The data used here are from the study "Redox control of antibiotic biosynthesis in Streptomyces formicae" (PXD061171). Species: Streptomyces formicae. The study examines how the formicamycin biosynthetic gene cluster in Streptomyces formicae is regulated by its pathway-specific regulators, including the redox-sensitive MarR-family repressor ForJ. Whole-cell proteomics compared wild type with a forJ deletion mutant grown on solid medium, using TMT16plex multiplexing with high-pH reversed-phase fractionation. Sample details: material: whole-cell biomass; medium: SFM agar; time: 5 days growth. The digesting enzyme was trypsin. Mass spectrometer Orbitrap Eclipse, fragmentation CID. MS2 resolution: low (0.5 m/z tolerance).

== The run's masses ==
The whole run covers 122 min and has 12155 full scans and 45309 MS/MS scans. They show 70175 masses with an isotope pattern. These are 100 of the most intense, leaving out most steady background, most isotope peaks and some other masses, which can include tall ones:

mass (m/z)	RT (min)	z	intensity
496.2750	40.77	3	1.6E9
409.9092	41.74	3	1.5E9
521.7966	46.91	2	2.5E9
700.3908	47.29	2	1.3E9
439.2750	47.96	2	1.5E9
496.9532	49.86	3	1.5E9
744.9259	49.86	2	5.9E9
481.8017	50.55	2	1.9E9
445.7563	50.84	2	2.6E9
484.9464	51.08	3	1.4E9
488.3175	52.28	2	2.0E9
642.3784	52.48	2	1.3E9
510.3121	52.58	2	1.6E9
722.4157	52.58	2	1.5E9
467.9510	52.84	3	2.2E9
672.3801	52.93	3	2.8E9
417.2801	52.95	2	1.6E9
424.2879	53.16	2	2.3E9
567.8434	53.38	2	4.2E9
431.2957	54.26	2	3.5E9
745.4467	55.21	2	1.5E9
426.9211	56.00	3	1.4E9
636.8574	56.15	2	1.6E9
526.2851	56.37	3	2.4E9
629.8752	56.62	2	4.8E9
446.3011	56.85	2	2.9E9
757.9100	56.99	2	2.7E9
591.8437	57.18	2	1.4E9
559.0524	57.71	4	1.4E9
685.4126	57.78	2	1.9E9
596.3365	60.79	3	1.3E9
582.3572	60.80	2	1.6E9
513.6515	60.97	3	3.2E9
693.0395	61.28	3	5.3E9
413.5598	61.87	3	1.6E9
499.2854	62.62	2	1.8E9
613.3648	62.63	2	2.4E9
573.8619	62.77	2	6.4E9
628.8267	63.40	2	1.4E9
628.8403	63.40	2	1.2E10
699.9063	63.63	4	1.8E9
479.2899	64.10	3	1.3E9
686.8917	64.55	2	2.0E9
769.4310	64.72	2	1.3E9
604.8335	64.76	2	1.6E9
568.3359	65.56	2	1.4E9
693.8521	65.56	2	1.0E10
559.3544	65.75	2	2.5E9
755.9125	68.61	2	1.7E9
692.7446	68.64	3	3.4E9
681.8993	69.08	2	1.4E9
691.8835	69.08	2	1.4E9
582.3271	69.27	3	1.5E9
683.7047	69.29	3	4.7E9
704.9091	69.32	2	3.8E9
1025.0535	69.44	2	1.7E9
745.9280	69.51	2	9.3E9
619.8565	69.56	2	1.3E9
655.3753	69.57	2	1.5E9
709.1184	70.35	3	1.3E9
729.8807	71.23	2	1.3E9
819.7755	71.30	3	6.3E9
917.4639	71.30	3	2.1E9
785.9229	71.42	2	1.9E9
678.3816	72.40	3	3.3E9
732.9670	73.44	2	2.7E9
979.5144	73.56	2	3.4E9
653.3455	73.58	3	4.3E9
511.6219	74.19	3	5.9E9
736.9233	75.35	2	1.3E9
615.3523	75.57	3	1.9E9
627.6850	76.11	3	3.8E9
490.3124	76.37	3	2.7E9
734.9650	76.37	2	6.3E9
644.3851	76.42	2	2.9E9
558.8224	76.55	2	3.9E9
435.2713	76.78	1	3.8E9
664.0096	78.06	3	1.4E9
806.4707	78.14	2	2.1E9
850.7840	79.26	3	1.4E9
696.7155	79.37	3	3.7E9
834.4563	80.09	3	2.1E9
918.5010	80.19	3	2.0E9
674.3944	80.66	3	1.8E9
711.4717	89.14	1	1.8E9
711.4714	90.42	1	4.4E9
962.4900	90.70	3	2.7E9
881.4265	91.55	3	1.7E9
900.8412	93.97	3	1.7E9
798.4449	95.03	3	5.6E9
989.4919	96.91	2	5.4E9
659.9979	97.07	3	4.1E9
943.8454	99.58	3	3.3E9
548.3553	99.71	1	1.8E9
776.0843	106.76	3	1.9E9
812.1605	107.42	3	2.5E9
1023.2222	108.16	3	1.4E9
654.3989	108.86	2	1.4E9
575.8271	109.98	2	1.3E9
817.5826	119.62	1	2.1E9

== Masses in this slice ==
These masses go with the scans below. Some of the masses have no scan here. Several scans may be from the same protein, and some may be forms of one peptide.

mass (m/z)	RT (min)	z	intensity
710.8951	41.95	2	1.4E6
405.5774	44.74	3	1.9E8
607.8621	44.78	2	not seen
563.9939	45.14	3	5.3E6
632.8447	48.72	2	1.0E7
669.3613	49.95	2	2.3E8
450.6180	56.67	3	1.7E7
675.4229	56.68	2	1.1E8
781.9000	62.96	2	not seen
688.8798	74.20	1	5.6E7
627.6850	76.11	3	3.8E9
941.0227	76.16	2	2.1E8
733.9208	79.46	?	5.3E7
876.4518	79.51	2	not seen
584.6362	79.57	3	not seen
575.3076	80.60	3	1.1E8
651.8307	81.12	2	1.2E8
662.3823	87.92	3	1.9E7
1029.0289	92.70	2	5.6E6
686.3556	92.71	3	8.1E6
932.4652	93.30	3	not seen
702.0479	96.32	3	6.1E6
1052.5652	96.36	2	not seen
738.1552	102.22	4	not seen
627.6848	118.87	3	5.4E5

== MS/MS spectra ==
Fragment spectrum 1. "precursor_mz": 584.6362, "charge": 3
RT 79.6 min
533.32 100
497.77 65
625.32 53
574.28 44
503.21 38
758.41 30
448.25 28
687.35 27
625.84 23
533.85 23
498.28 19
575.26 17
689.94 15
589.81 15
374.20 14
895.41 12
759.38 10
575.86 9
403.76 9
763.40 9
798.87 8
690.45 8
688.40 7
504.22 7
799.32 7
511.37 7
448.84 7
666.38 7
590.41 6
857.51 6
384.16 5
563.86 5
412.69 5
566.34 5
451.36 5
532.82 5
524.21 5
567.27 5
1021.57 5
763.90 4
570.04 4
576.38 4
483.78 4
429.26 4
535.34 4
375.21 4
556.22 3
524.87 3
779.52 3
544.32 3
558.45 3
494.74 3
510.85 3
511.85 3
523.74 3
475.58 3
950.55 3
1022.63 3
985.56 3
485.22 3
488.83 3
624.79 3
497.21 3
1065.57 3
Top candidate: [TMTpro]-DM[Oxidation]VTGAVALAEFAH (99%)
Assigned peaks:
mz,ion
374.20,y3
503.21,y4
574.28,y5
687.35,y6
758.41,y7
857.51,y8
429.26,y8^2
985.56,y10
666.38,b3
895.41,b6
448.25,b6^2
497.77,b7^2
1065.57,b8
533.32,b8^2
589.81,b9^2
625.32,b10^2
689.94,b11^2
763.40,b12^2
798.87,b13^2
485.22,y4-H2O
556.22,y5-H2O
375.21,y3 iso1
504.22,y4 iso1
575.26,y5 iso1
688.40,y6 iso1
759.38,y7 iso1

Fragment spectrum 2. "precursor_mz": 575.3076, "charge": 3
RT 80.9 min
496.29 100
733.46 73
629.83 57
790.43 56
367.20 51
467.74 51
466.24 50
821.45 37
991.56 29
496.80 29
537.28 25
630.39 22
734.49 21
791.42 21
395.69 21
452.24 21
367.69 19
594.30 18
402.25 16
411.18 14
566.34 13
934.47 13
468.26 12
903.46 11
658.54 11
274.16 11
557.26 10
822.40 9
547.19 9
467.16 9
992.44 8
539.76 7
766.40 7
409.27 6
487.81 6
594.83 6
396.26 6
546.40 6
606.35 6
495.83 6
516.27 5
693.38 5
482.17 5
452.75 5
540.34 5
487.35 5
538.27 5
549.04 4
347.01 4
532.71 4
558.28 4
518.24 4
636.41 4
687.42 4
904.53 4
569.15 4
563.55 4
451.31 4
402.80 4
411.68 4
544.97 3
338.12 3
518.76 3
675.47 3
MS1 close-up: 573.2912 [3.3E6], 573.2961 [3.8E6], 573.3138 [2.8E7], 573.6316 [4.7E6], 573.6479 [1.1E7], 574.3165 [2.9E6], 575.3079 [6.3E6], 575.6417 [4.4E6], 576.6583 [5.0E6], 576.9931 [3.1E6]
Top candidate: [TMTpro]-DWSQLGPVAGSFR (99%)
Assigned peaks:
mz,ion
409.27,y3
466.24,y4
537.28,y5
636.41,y6
733.46,y7
367.20,y7^2
790.43,y8
395.69,y8^2
903.46,y9
452.24,y9^2
516.27,y10^2
606.35,b2
693.38,b3
821.45,b4
411.18,b4^2
934.47,b5
467.74,b5^2
991.56,b6
496.29,b6^2
544.97,b7^2
594.30,b8^2
629.83,b9^2
658.54,b10^2
766.40,b12-H2O^2
467.16,y4 iso1
538.27,y5 iso1
734.49,y7 iso1
791.42,y8 iso1
822.40,b4 iso1
904.53,y9 iso1
992.44,b6 iso1

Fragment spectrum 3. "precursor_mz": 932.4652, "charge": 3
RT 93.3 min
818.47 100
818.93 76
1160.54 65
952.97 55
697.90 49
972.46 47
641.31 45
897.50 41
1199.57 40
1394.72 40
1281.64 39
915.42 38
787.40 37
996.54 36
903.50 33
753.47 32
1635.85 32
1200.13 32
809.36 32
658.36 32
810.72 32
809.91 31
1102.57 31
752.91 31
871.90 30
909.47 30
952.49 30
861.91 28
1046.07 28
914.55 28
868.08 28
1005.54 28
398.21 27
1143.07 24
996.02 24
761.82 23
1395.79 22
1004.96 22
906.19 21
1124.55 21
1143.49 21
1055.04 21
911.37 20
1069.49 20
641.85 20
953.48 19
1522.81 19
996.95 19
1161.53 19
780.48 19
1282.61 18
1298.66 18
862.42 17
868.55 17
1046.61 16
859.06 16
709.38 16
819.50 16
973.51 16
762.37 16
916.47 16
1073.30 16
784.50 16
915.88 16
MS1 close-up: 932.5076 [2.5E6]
Top candidate: [TMTpro]-GFAEAESDGIIQISTGGAEFLGGQH (99%)
Assigned peaks:
mz,ion
398.21,y4
658.36,y6
787.40,y7
915.42,y9
972.46,y10
1160.54,y12
709.38,b4
780.48,b5
909.47,b6
996.54,b7
1281.64,b10
1394.72,b11
1522.81,b12
761.82,b12^2
1635.85,b13
818.47,b13^2
861.91,b14^2
1004.96,b18^2
1069.49,b19^2
1143.07,b20^2
1199.57,b21^2
752.91,b12-H2O^2
809.36,b13-H2O^2
903.50,b15-H2O^2
996.02,b18-H2O^2
641.31,y6-NH3 or b10^2
973.51,y10 iso1
1161.53,y12 iso1
1282.61,b10 iso1
1395.79,b11 iso1

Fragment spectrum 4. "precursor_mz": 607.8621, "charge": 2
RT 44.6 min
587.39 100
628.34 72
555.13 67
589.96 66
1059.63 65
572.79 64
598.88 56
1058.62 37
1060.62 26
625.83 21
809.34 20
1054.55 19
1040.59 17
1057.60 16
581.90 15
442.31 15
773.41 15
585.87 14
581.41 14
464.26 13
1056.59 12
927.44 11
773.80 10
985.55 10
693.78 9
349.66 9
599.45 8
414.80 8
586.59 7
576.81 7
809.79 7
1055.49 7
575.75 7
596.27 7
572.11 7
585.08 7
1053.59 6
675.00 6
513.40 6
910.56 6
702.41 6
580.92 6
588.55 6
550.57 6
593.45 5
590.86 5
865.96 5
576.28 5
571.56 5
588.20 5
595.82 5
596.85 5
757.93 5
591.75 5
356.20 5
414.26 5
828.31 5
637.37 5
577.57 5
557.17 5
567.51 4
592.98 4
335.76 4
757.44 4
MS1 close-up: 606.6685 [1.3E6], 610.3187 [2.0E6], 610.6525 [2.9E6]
Top candidate: [TMTpro]-HADTVVLR (98%)
Assigned peaks:
mz,ion
587.39,y5
702.41,y6
773.41,y7
442.31,b1
513.40,b2
628.34,b3
414.80,b5^2
927.44,b6
464.26,b6^2
1040.59,b7
414.26,a1
598.88,precursor-H2O^2
588.20,y5 iso1

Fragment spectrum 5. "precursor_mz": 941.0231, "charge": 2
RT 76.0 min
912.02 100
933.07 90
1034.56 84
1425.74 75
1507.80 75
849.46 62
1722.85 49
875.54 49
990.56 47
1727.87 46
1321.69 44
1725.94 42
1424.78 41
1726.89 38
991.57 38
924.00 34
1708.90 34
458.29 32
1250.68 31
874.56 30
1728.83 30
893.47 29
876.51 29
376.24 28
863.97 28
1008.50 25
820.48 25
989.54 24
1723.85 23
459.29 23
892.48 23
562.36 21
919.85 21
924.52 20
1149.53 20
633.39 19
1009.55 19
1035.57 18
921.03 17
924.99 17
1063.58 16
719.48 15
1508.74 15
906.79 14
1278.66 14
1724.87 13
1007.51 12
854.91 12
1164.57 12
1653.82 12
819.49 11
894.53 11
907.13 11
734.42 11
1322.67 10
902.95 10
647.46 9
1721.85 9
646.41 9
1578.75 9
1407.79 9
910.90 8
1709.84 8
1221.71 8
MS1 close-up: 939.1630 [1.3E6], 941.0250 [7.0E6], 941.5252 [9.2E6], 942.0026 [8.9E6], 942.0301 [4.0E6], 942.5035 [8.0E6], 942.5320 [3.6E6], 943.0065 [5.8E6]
Top candidate: [TMTpro]-VLELDDRYDVIAR (90%)
Assigned peaks:
mz,ion
458.29,y4
892.48,y7
1007.51,y8
646.41,b3
874.56,b5
989.54,b6
376.24,a1

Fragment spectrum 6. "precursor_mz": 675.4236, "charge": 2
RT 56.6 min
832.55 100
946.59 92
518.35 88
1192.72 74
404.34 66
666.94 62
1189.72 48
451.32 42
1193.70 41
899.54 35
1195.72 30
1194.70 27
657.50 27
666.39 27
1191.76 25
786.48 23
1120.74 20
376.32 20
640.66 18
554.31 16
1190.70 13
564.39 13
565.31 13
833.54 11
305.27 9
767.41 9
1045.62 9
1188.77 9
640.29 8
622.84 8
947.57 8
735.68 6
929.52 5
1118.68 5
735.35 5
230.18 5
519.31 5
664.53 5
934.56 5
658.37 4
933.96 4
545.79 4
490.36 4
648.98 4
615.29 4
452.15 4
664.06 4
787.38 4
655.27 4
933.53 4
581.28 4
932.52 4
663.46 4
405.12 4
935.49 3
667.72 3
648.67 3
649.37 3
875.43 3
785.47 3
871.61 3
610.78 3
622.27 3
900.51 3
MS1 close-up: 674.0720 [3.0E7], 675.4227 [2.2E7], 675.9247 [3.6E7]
Top candidate: [TMTpro]-VNPGNIK[TMTpro] (98%)
Assigned peaks:
mz,ion
451.32,y1
564.39,y2
832.55,y5
946.59,y6
404.34,b1
518.35,b2
615.29,b3
786.48,b5
899.54,b6
929.52,y6-NH3
376.32,a1
490.36,a2
871.61,a6
666.39,precursor-H2O^2
452.15,y1 iso1
519.31,b2 iso1
787.38,b5 iso1
833.54,y5 iso1
900.51,b6 iso1
947.57,y6 iso1

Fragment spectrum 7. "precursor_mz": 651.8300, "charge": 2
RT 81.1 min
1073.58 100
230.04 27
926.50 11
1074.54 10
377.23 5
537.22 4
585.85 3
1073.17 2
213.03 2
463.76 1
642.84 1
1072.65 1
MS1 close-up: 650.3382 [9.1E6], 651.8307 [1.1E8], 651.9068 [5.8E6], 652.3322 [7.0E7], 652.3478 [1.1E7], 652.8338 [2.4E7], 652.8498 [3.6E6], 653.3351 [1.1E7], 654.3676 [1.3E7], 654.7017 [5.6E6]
Top candidate: [TMTpro]-TLEDYFPN (85%); alternatively another sequence or form (15%)
Assigned peaks:
mz,ion
230.04,y2
377.23,y3
926.50,b5
1073.58,b6
585.85,b7^2
1074.54,b6 iso1

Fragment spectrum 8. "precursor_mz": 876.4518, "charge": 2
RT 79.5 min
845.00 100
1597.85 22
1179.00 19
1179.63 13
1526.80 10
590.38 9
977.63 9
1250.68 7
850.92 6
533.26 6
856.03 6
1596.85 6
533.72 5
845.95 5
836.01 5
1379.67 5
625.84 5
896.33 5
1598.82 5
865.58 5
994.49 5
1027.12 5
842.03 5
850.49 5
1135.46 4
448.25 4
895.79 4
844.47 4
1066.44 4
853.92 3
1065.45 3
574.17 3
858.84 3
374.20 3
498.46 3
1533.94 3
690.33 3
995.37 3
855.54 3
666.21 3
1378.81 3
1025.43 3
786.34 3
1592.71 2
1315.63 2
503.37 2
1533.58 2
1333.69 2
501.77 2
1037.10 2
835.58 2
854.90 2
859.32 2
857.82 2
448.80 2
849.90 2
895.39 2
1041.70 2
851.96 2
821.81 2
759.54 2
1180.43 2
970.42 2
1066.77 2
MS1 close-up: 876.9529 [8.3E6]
The same neutral mass as scan 1, in a different charge state and at about the same time. Recurring here: that scan's b3, b6, b8, y3, y4 and y5.
Top candidate: [TMTpro]-DM[Oxidation]VTGAVALAEFAH (90%)
Assigned peaks:
mz,ion
374.20,y3
503.37,y4
574.17,y5
666.21,b3
895.39,b6
994.49,b7
1065.45,b8
1179.00,b9
1378.81,b11
1596.85,b13
995.37,b7 iso1

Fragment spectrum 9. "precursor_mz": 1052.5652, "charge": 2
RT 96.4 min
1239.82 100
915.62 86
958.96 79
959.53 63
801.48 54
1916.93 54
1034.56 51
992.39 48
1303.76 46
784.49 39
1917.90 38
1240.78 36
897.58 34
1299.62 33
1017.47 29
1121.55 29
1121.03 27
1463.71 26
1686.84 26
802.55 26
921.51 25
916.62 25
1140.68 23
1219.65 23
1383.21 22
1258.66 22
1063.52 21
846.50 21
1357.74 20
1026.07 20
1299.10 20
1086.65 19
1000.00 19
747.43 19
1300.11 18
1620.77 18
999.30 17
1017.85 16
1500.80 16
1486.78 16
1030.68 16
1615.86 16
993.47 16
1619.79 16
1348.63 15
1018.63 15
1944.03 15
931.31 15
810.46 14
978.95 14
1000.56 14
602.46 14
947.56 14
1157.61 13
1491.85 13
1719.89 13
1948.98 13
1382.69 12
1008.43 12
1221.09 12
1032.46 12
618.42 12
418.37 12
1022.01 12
Top candidate: [TMTpro]-LAEEVTAGLDGMEVPLR (99%)
Assigned peaks:
mz,ion
801.48,y7
1086.65,y10
1157.61,y11
1258.66,y12
1357.74,y13
1486.78,y14
1615.86,y15
1686.84,y16
418.37,b1
618.42,b3
747.43,b4
846.50,b5
947.56,b6
1303.76,b10
1491.85,b12
1620.77,b13
1719.89,b14
784.49,y7-NH3
1140.68,y11-NH3
1000.56,b7-H2O
802.55,y7 iso1

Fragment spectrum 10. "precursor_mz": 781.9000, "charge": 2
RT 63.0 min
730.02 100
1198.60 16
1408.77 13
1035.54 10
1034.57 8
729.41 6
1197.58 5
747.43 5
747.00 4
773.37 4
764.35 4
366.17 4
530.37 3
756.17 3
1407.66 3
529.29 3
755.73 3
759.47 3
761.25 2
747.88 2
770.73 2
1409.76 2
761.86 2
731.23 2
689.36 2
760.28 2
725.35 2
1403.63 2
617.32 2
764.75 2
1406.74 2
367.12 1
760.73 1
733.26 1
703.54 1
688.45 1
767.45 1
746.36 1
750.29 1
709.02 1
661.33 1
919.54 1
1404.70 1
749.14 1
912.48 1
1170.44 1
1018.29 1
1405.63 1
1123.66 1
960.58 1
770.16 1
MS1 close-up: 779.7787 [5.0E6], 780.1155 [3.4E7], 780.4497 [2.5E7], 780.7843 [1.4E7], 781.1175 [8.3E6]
Top candidate: [TMTpro]-QLAAAC[Carbamidomethyl]DYPLH (85%); alternatively another sequence or form (15%)
Assigned peaks:
mz,ion
366.17,y3
759.47,b5
919.54,b6
1034.57,b7
1197.58,b8
1407.66,b10

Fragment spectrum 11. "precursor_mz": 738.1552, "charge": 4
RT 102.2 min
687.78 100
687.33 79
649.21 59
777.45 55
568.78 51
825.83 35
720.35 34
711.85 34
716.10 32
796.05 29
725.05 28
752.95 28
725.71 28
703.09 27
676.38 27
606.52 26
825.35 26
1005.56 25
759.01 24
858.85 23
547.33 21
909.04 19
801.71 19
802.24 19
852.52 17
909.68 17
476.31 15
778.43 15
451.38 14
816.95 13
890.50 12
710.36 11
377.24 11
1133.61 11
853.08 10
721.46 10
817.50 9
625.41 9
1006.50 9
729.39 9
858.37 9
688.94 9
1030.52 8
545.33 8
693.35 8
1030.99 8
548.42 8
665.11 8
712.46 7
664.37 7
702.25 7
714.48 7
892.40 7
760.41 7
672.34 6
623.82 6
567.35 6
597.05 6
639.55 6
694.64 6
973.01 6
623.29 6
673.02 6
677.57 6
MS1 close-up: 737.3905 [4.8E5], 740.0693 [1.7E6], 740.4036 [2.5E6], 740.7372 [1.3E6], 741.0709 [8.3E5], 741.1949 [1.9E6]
Top candidate: [TMTpro]-GVN[Deamidated]AATELAHHLLALQDITEAVTTR (85%); alternatively another sequence or form (15%)
Assigned peaks:
mz,ion
377.24,y3
476.31,y4
547.33,y5
676.38,y6
777.45,y7
890.50,y8
1005.56,y9
1133.61,y10
623.82,y11^2
716.10,y13^2
816.95,b13^2
545.33,b13^3
852.52,b14^2
568.78,b14^3
909.04,b15^2
973.01,b16^2
649.21,b16^3
1030.52,b17^2
687.78,b17^3
759.01,b19^3
825.83,b21^3
677.57,y6 iso1
778.43,y7 iso1
1006.50,y9 iso1

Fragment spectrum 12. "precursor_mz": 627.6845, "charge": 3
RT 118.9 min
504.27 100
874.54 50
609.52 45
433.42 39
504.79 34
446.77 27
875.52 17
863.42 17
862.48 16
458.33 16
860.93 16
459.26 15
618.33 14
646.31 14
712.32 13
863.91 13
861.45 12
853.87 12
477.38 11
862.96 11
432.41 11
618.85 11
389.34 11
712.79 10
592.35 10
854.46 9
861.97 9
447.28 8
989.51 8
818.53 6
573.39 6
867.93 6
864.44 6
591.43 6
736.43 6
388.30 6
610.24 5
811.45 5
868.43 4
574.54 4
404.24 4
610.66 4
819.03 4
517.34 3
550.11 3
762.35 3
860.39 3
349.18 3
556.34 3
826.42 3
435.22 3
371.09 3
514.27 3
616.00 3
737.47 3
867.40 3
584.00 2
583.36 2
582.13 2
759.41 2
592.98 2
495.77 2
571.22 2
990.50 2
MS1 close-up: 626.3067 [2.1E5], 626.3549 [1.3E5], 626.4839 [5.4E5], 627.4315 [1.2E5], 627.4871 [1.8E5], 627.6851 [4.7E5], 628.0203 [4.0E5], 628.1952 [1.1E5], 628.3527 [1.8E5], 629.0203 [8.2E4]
Top candidate: [TMTpro]-VLELDDRYDVIAR (99%)
Assigned peaks:
mz,ion
458.33,y4
736.43,y6
446.77,y7^2
504.27,y8^2
404.24,b1
517.34,b2
759.41,b4
874.54,b5
712.32,b9^2
818.53,b11^2
853.87,b12^2
556.34,y5-NH3
609.52,y10-H2O^2
618.33,y10^2 or a3
737.47,y6 iso1
875.52,b5 iso1

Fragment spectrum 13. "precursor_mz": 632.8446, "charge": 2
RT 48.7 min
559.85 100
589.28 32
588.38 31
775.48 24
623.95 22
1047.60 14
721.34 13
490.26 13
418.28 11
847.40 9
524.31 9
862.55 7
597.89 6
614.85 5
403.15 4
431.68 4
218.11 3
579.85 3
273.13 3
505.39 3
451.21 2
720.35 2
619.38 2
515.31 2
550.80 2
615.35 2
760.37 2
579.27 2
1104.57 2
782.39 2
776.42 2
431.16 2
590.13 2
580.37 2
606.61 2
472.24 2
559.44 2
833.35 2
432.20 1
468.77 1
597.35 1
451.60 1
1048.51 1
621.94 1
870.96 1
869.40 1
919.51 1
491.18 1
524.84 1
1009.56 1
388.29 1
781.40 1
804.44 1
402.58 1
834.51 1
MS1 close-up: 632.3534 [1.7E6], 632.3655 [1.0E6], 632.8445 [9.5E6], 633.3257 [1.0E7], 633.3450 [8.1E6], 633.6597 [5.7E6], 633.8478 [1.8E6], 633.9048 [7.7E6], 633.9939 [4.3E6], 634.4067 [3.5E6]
Top candidate: [TMTpro]-ISGGGVSGQAGA (99%)
Assigned peaks:
mz,ion
218.11,y3
403.15,y5
490.26,y6
589.28,y7
847.40,y11
418.28,b1
505.39,b2
619.38,b4
775.48,b6
862.55,b7
1047.60,b9
623.95,precursor-H2O^2
491.18,y6 iso1
590.13,y7 iso1
776.42,b6 iso1
1048.51,b9 iso1

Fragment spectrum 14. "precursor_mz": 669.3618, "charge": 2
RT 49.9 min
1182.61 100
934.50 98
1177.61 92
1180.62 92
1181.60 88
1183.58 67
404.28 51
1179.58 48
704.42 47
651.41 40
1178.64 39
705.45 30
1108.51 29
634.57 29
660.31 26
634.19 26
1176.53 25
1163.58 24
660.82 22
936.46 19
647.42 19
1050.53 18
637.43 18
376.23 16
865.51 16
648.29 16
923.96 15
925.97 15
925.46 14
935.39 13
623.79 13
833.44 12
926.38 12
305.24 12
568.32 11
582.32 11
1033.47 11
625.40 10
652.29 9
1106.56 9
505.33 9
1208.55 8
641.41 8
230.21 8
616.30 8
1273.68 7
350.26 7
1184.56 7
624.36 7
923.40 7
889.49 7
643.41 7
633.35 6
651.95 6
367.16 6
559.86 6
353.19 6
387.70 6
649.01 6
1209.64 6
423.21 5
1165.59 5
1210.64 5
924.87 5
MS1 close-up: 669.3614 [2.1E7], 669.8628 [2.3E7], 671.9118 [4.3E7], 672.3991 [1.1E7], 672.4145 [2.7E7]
Top candidate: [TMTpro]-VTEAC[Carbamidomethyl]ANLR (99%)
Assigned peaks:
mz,ion
633.35,y5
704.42,y6
833.44,y7
934.50,y8
404.28,b1
505.33,b2
705.45,b4
865.51,b5
936.46,b6
1050.53,b7
1163.58,b8
1033.47,b7-NH3
376.23,a1
660.31,precursor-H2O^2
935.39,y8 iso1

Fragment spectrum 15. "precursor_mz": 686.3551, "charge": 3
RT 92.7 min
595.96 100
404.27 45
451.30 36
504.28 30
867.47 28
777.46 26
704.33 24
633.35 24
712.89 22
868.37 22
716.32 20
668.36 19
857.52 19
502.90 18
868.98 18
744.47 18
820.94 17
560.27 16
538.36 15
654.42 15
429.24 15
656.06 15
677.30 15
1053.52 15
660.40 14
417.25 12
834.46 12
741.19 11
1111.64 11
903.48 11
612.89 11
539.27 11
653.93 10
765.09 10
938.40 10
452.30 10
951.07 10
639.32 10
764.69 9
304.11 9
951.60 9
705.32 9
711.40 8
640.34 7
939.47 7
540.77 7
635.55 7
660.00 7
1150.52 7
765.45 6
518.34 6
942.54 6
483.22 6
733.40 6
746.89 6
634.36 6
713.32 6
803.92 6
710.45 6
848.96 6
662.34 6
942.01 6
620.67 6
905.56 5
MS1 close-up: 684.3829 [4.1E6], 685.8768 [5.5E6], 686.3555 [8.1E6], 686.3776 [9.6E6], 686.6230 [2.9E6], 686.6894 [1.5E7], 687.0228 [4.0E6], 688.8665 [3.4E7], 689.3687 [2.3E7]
Top candidate: [TMTpro]-VPGGELFDAYAESIER (99%)
Assigned peaks:
mz,ion
304.11,y2
417.25,y3
504.28,y4
633.35,y5
704.33,y6
867.47,y7
938.40,y8
1053.52,y9
404.27,b1
744.47,b5
857.52,b6
560.27,b8^2
595.96,b9^2
677.30,b10^2
777.46,b12^2
820.94,b13^2
942.01,b15^2
518.34,y9-H2O^2
668.36,b10-H2O^2
712.89,b11^2 or y12-H2O^2
634.36,y5 iso1
705.32,y6 iso1
939.47,y8 iso1

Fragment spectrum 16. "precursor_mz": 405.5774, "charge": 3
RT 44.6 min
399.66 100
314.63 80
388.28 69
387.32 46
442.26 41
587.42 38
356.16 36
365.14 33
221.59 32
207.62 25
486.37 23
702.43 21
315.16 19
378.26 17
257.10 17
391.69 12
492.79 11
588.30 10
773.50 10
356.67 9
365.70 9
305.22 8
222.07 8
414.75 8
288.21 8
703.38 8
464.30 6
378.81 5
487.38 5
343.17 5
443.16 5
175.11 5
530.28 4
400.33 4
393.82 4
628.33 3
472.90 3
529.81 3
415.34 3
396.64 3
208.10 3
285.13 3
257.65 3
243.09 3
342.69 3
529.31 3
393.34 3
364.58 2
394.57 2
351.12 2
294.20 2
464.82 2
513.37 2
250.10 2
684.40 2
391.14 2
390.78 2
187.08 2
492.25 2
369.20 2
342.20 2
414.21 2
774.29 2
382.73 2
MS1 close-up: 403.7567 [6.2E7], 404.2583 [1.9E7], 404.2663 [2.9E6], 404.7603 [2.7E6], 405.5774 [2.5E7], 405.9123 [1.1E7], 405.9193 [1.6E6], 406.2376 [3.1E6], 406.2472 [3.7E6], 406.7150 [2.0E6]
Same neutral mass as scan 4, at another charge and at about the same time. Shared peaks include scan 4's b1, b2, b3, b5^2, b6^2, y5, y6 and y7.
Top candidate: [TMTpro]-HADTVVLR (99%)
Assigned peaks:
mz,ion
175.11,y1
288.21,y2
387.32,y3
486.37,y4
587.42,y5
294.20,y5^2
702.43,y6
773.50,y7
442.26,b1
221.59,b1^2
513.37,b2
257.10,b2^2
628.33,b3
314.63,b3^2
365.14,b4^2
414.75,b5^2
464.30,b6^2
378.26,y7-H2O^2
356.67,b4-H2O^2 or b4-NH3^2
399.66,precursor-H2O^3
443.16,b1 iso1
487.38,y4 iso1
588.30,y5 iso1
703.38,y6 iso1

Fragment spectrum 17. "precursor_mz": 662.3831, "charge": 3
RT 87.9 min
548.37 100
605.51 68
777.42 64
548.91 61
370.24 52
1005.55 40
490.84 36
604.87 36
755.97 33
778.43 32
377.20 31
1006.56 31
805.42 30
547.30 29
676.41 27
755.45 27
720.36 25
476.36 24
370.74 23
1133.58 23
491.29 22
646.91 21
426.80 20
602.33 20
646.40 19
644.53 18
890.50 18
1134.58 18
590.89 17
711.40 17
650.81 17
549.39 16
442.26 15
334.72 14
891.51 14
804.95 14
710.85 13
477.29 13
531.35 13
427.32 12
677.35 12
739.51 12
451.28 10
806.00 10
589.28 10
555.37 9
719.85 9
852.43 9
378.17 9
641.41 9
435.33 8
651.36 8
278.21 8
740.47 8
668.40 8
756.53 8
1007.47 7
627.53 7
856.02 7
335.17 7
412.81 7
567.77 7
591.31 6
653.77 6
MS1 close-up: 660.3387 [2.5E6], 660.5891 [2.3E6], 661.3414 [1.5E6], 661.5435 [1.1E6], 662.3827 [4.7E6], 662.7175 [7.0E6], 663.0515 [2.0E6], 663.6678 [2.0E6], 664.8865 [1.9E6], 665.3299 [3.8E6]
Relative to scan 11, this peptide measures about 964.46 Da lighter. Shared peaks include that scan's y3, y4, y5, y6, y7, y8, y9 and y10. Shifted by that mass, divided by the ion's charge: that scan's b13^2 to 334.72 (b3^2 here), b14^2 to 370.24 (b4^2 here), b15^2 to 426.80 (b5^2 here), b16^2 to 490.84 (b6^2 here), b17^2 to 548.37 (b7^2 here).
Top candidate: [TMTpro]-HLLALQDITEAVTTR (99%)
Assigned peaks:
mz,ion
377.20,y3
476.36,y4
547.30,y5
676.41,y6
777.42,y7
890.50,y8
1005.55,y9
1133.58,y10
567.77,y10^2
442.26,b1
555.37,b2
278.21,b2^2
668.40,b3
334.72,b3^2
739.51,b4
370.24,b4^2
852.43,b5
426.80,b5^2
490.84,b6^2
548.37,b7^2
604.87,b8^2
719.85,b10^2
755.45,b11^2
804.95,b12^2
646.40,b9-H2O^2
378.17,y3 iso1
677.35,y6 iso1
778.43,y7 iso1
1006.56,y9 iso1
1134.58,y10 iso1

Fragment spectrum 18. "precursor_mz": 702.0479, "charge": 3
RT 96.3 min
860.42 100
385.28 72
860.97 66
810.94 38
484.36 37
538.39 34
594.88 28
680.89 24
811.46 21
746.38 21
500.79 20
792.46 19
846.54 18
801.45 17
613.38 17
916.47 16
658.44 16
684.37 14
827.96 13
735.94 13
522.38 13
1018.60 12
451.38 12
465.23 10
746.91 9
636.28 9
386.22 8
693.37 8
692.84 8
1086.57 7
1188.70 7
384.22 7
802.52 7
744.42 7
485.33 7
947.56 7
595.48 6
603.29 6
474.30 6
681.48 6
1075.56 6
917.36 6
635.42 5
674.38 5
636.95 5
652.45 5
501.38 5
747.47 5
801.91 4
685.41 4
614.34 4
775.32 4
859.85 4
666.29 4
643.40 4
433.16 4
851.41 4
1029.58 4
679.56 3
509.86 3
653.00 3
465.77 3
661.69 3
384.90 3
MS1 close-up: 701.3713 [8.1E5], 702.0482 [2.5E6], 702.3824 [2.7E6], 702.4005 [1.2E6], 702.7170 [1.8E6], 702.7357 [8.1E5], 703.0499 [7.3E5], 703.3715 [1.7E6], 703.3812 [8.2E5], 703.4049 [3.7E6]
The same neutral mass as scan 9, in a different charge state and at about the same time. The peaks in common include that scan's b5, b6, y7 and y10.
Top candidate: [TMTpro]-LAEEVTAGLDGMEVPLR (99%)
Assigned peaks:
mz,ion
385.28,y3
484.36,y4
613.38,y5
744.42,y6
801.45,y7
916.47,y8
1029.58,y9
1086.57,y10
679.56,y13^2
846.54,b5
947.56,b6
1018.60,b7
1075.56,b8
538.39,b8^2
1188.70,b9
594.88,b9^2
652.45,b10^2
680.89,b11^2
746.38,b12^2
810.94,b13^2
860.42,b14^2
643.40,b10-H2O^2
801.91,b13-H2O^2
851.41,b14-H2O^2
386.22,y3 iso1
485.33,y4 iso1
614.34,y5 iso1
917.36,y8 iso1

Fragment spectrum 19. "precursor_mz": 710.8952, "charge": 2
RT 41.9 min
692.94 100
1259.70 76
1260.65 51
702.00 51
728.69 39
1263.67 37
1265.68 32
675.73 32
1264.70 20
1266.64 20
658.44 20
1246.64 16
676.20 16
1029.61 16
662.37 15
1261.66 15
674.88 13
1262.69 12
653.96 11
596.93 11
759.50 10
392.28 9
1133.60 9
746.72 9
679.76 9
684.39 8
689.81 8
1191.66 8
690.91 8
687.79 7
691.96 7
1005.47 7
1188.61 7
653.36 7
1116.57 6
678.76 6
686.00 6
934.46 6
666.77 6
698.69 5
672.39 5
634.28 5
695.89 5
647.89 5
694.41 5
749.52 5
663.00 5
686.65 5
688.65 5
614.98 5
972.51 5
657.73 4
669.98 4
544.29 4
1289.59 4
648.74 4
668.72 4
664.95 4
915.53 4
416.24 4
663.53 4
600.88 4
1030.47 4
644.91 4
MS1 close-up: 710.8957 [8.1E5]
Top candidate: [TMTpro]-SGGGVSGQAGALR (99%)
Assigned peaks:
mz,ion
416.24,y4
672.39,y7
759.50,y8
915.53,y10
972.51,y11
1029.61,y12
392.28,b1
662.37,b5
749.52,b6
934.46,b8
1005.47,b9
1133.60,b11
1246.64,b12
1116.57,b11-NH3
702.00,precursor-H2O^2
1030.47,y12 iso1

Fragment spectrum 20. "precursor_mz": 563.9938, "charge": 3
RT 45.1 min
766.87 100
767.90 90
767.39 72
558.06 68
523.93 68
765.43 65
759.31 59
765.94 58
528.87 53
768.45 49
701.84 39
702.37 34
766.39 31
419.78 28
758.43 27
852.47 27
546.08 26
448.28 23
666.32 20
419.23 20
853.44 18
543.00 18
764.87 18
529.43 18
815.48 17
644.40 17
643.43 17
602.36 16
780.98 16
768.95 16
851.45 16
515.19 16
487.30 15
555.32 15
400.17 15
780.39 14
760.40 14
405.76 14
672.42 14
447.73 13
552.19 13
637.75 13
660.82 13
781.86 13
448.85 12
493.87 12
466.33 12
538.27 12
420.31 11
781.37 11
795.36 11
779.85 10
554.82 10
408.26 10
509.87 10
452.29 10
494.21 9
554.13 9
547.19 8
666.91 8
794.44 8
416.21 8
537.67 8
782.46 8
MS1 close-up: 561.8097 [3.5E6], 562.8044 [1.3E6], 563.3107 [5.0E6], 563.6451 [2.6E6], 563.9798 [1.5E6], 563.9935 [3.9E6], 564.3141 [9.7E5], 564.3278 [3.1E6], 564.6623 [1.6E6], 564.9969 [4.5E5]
Against scan 19, the neutral mass is about 269.18 Da heavier. The peaks in common include scan 19's y4, y7 and y8.
Top candidate: [TMTpro]-RISGGGVSGQAGALR (99%)
Assigned peaks:
mz,ion
416.21,y4
487.30,y5
672.42,y7
759.31,y8
466.33,b7^2
509.87,b8^2
538.27,b9^2
602.36,b10^2
666.32,b12^2
701.84,b13^2
643.43,b3-H2O
758.43,b14^2 or b5-NH3
558.06,precursor-H2O^3
760.40,y8 iso1

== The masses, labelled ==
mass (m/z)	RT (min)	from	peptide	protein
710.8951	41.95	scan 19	[TMTpro]-SGGGVSGQAGALR	rpsI
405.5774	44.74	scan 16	[TMTpro]-HADTVVLR	Amidase (A0A291Q8V3)
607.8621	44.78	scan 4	[TMTpro]-HADTVVLR	Amidase (A0A291Q8V3)
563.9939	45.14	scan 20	[TMTpro]-RISGGGVSGQAGALR	rpsI
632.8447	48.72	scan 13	[TMTpro]-ISGGGVSGQAGA	rpsI
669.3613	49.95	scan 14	[TMTpro]-VTEAC[Carbamidomethyl]ANLR	Fructose-bisphosphate aldolase (A0A291QCC4)
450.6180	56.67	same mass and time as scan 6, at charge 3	[TMTpro]-VNPGNIK[TMTpro]	ispG
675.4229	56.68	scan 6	[TMTpro]-VNPGNIK[TMTpro]	ispG
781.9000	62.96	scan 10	[TMTpro]-QLAAAC[Carbamidomethyl]DYPLH	ispG
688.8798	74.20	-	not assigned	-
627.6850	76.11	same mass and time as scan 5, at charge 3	[TMTpro]-VLELDDRYDVIAR	rpsI
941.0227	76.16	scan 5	[TMTpro]-VLELDDRYDVIAR	rpsI
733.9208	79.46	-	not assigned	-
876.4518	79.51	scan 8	[TMTpro]-DM[Oxidation]VTGAVALAEFAH	Fructose-bisphosphate aldolase (A0A291QCC4)
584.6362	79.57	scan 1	[TMTpro]-DM[Oxidation]VTGAVALAEFAH	Fructose-bisphosphate aldolase (A0A291QCC4)
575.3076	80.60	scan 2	[TMTpro]-DWSQLGPVAGSFR	Amidase (A0A291Q8V3)
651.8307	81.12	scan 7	[TMTpro]-TLEDYFPN	rpsI
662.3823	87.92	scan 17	[TMTpro]-HLLALQDITEAVTTR	Putative peptidase (A0A291QML6)
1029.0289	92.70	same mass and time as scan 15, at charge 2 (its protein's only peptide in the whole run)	[TMTpro]-VPGGELFDAYAESIER	HTH cro/C1-type domain-containing protein (A0A291Q7Q7) (rests on one peptide)
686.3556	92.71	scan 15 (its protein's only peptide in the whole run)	[TMTpro]-VPGGELFDAYAESIER	HTH cro/C1-type domain-containing protein (A0A291Q7Q7) (rests on one peptide)
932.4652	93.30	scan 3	[TMTpro]-GFAEAESDGIIQISTGGAEFLGGQH	Fructose-bisphosphate aldolase (A0A291QCC4)
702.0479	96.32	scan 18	[TMTpro]-LAEEVTAGLDGMEVPLR	ispG
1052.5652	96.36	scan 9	[TMTpro]-LAEEVTAGLDGMEVPLR	ispG
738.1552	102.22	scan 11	[TMTpro]-GVN[Deamidated]AATELAHHLLALQDITEAVTTR	Putative peptidase (A0A291QML6)
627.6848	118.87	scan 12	[TMTpro]-VLELDDRYDVIAR	rpsI

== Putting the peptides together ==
- Scans 1, 3, 8 and 14: 3 peptides of Fructose-bisphosphate aldolase (KY5_4254, A0A291QCC4). These scans cover residues 40-64, 67-80 and 328-336 of its 343 residues.
- Scans 2, 4 and 16: 2 peptides of Amidase (KY5_2970, A0A291Q8V3). These scans cover residues 238-250 and 441-448 of its 467 residues.
- Scans 5, 7, 12, 13, 19 and 20: 5 peptides of Small ribosomal subunit protein uS9 (rpsI, A0A291QEA9). These scans cover residues 76-83 and 96-122 of its 173 residues.
- Scans 6, 9, 10 and 18: 3 peptides of 4-hydroxy-3-methylbut-2-en-1-yl diphosphate synthase (flavodoxin) (ispG, A0A291QKR2). These scans cover residues 120-126, 208-218 and 297-313 of its 388 residues.
- Scans 11 and 17: 2 peptides of Putative peptidase (KY5_7738, A0A291QML6). These scans cover residues 200-224 of its 376 residues.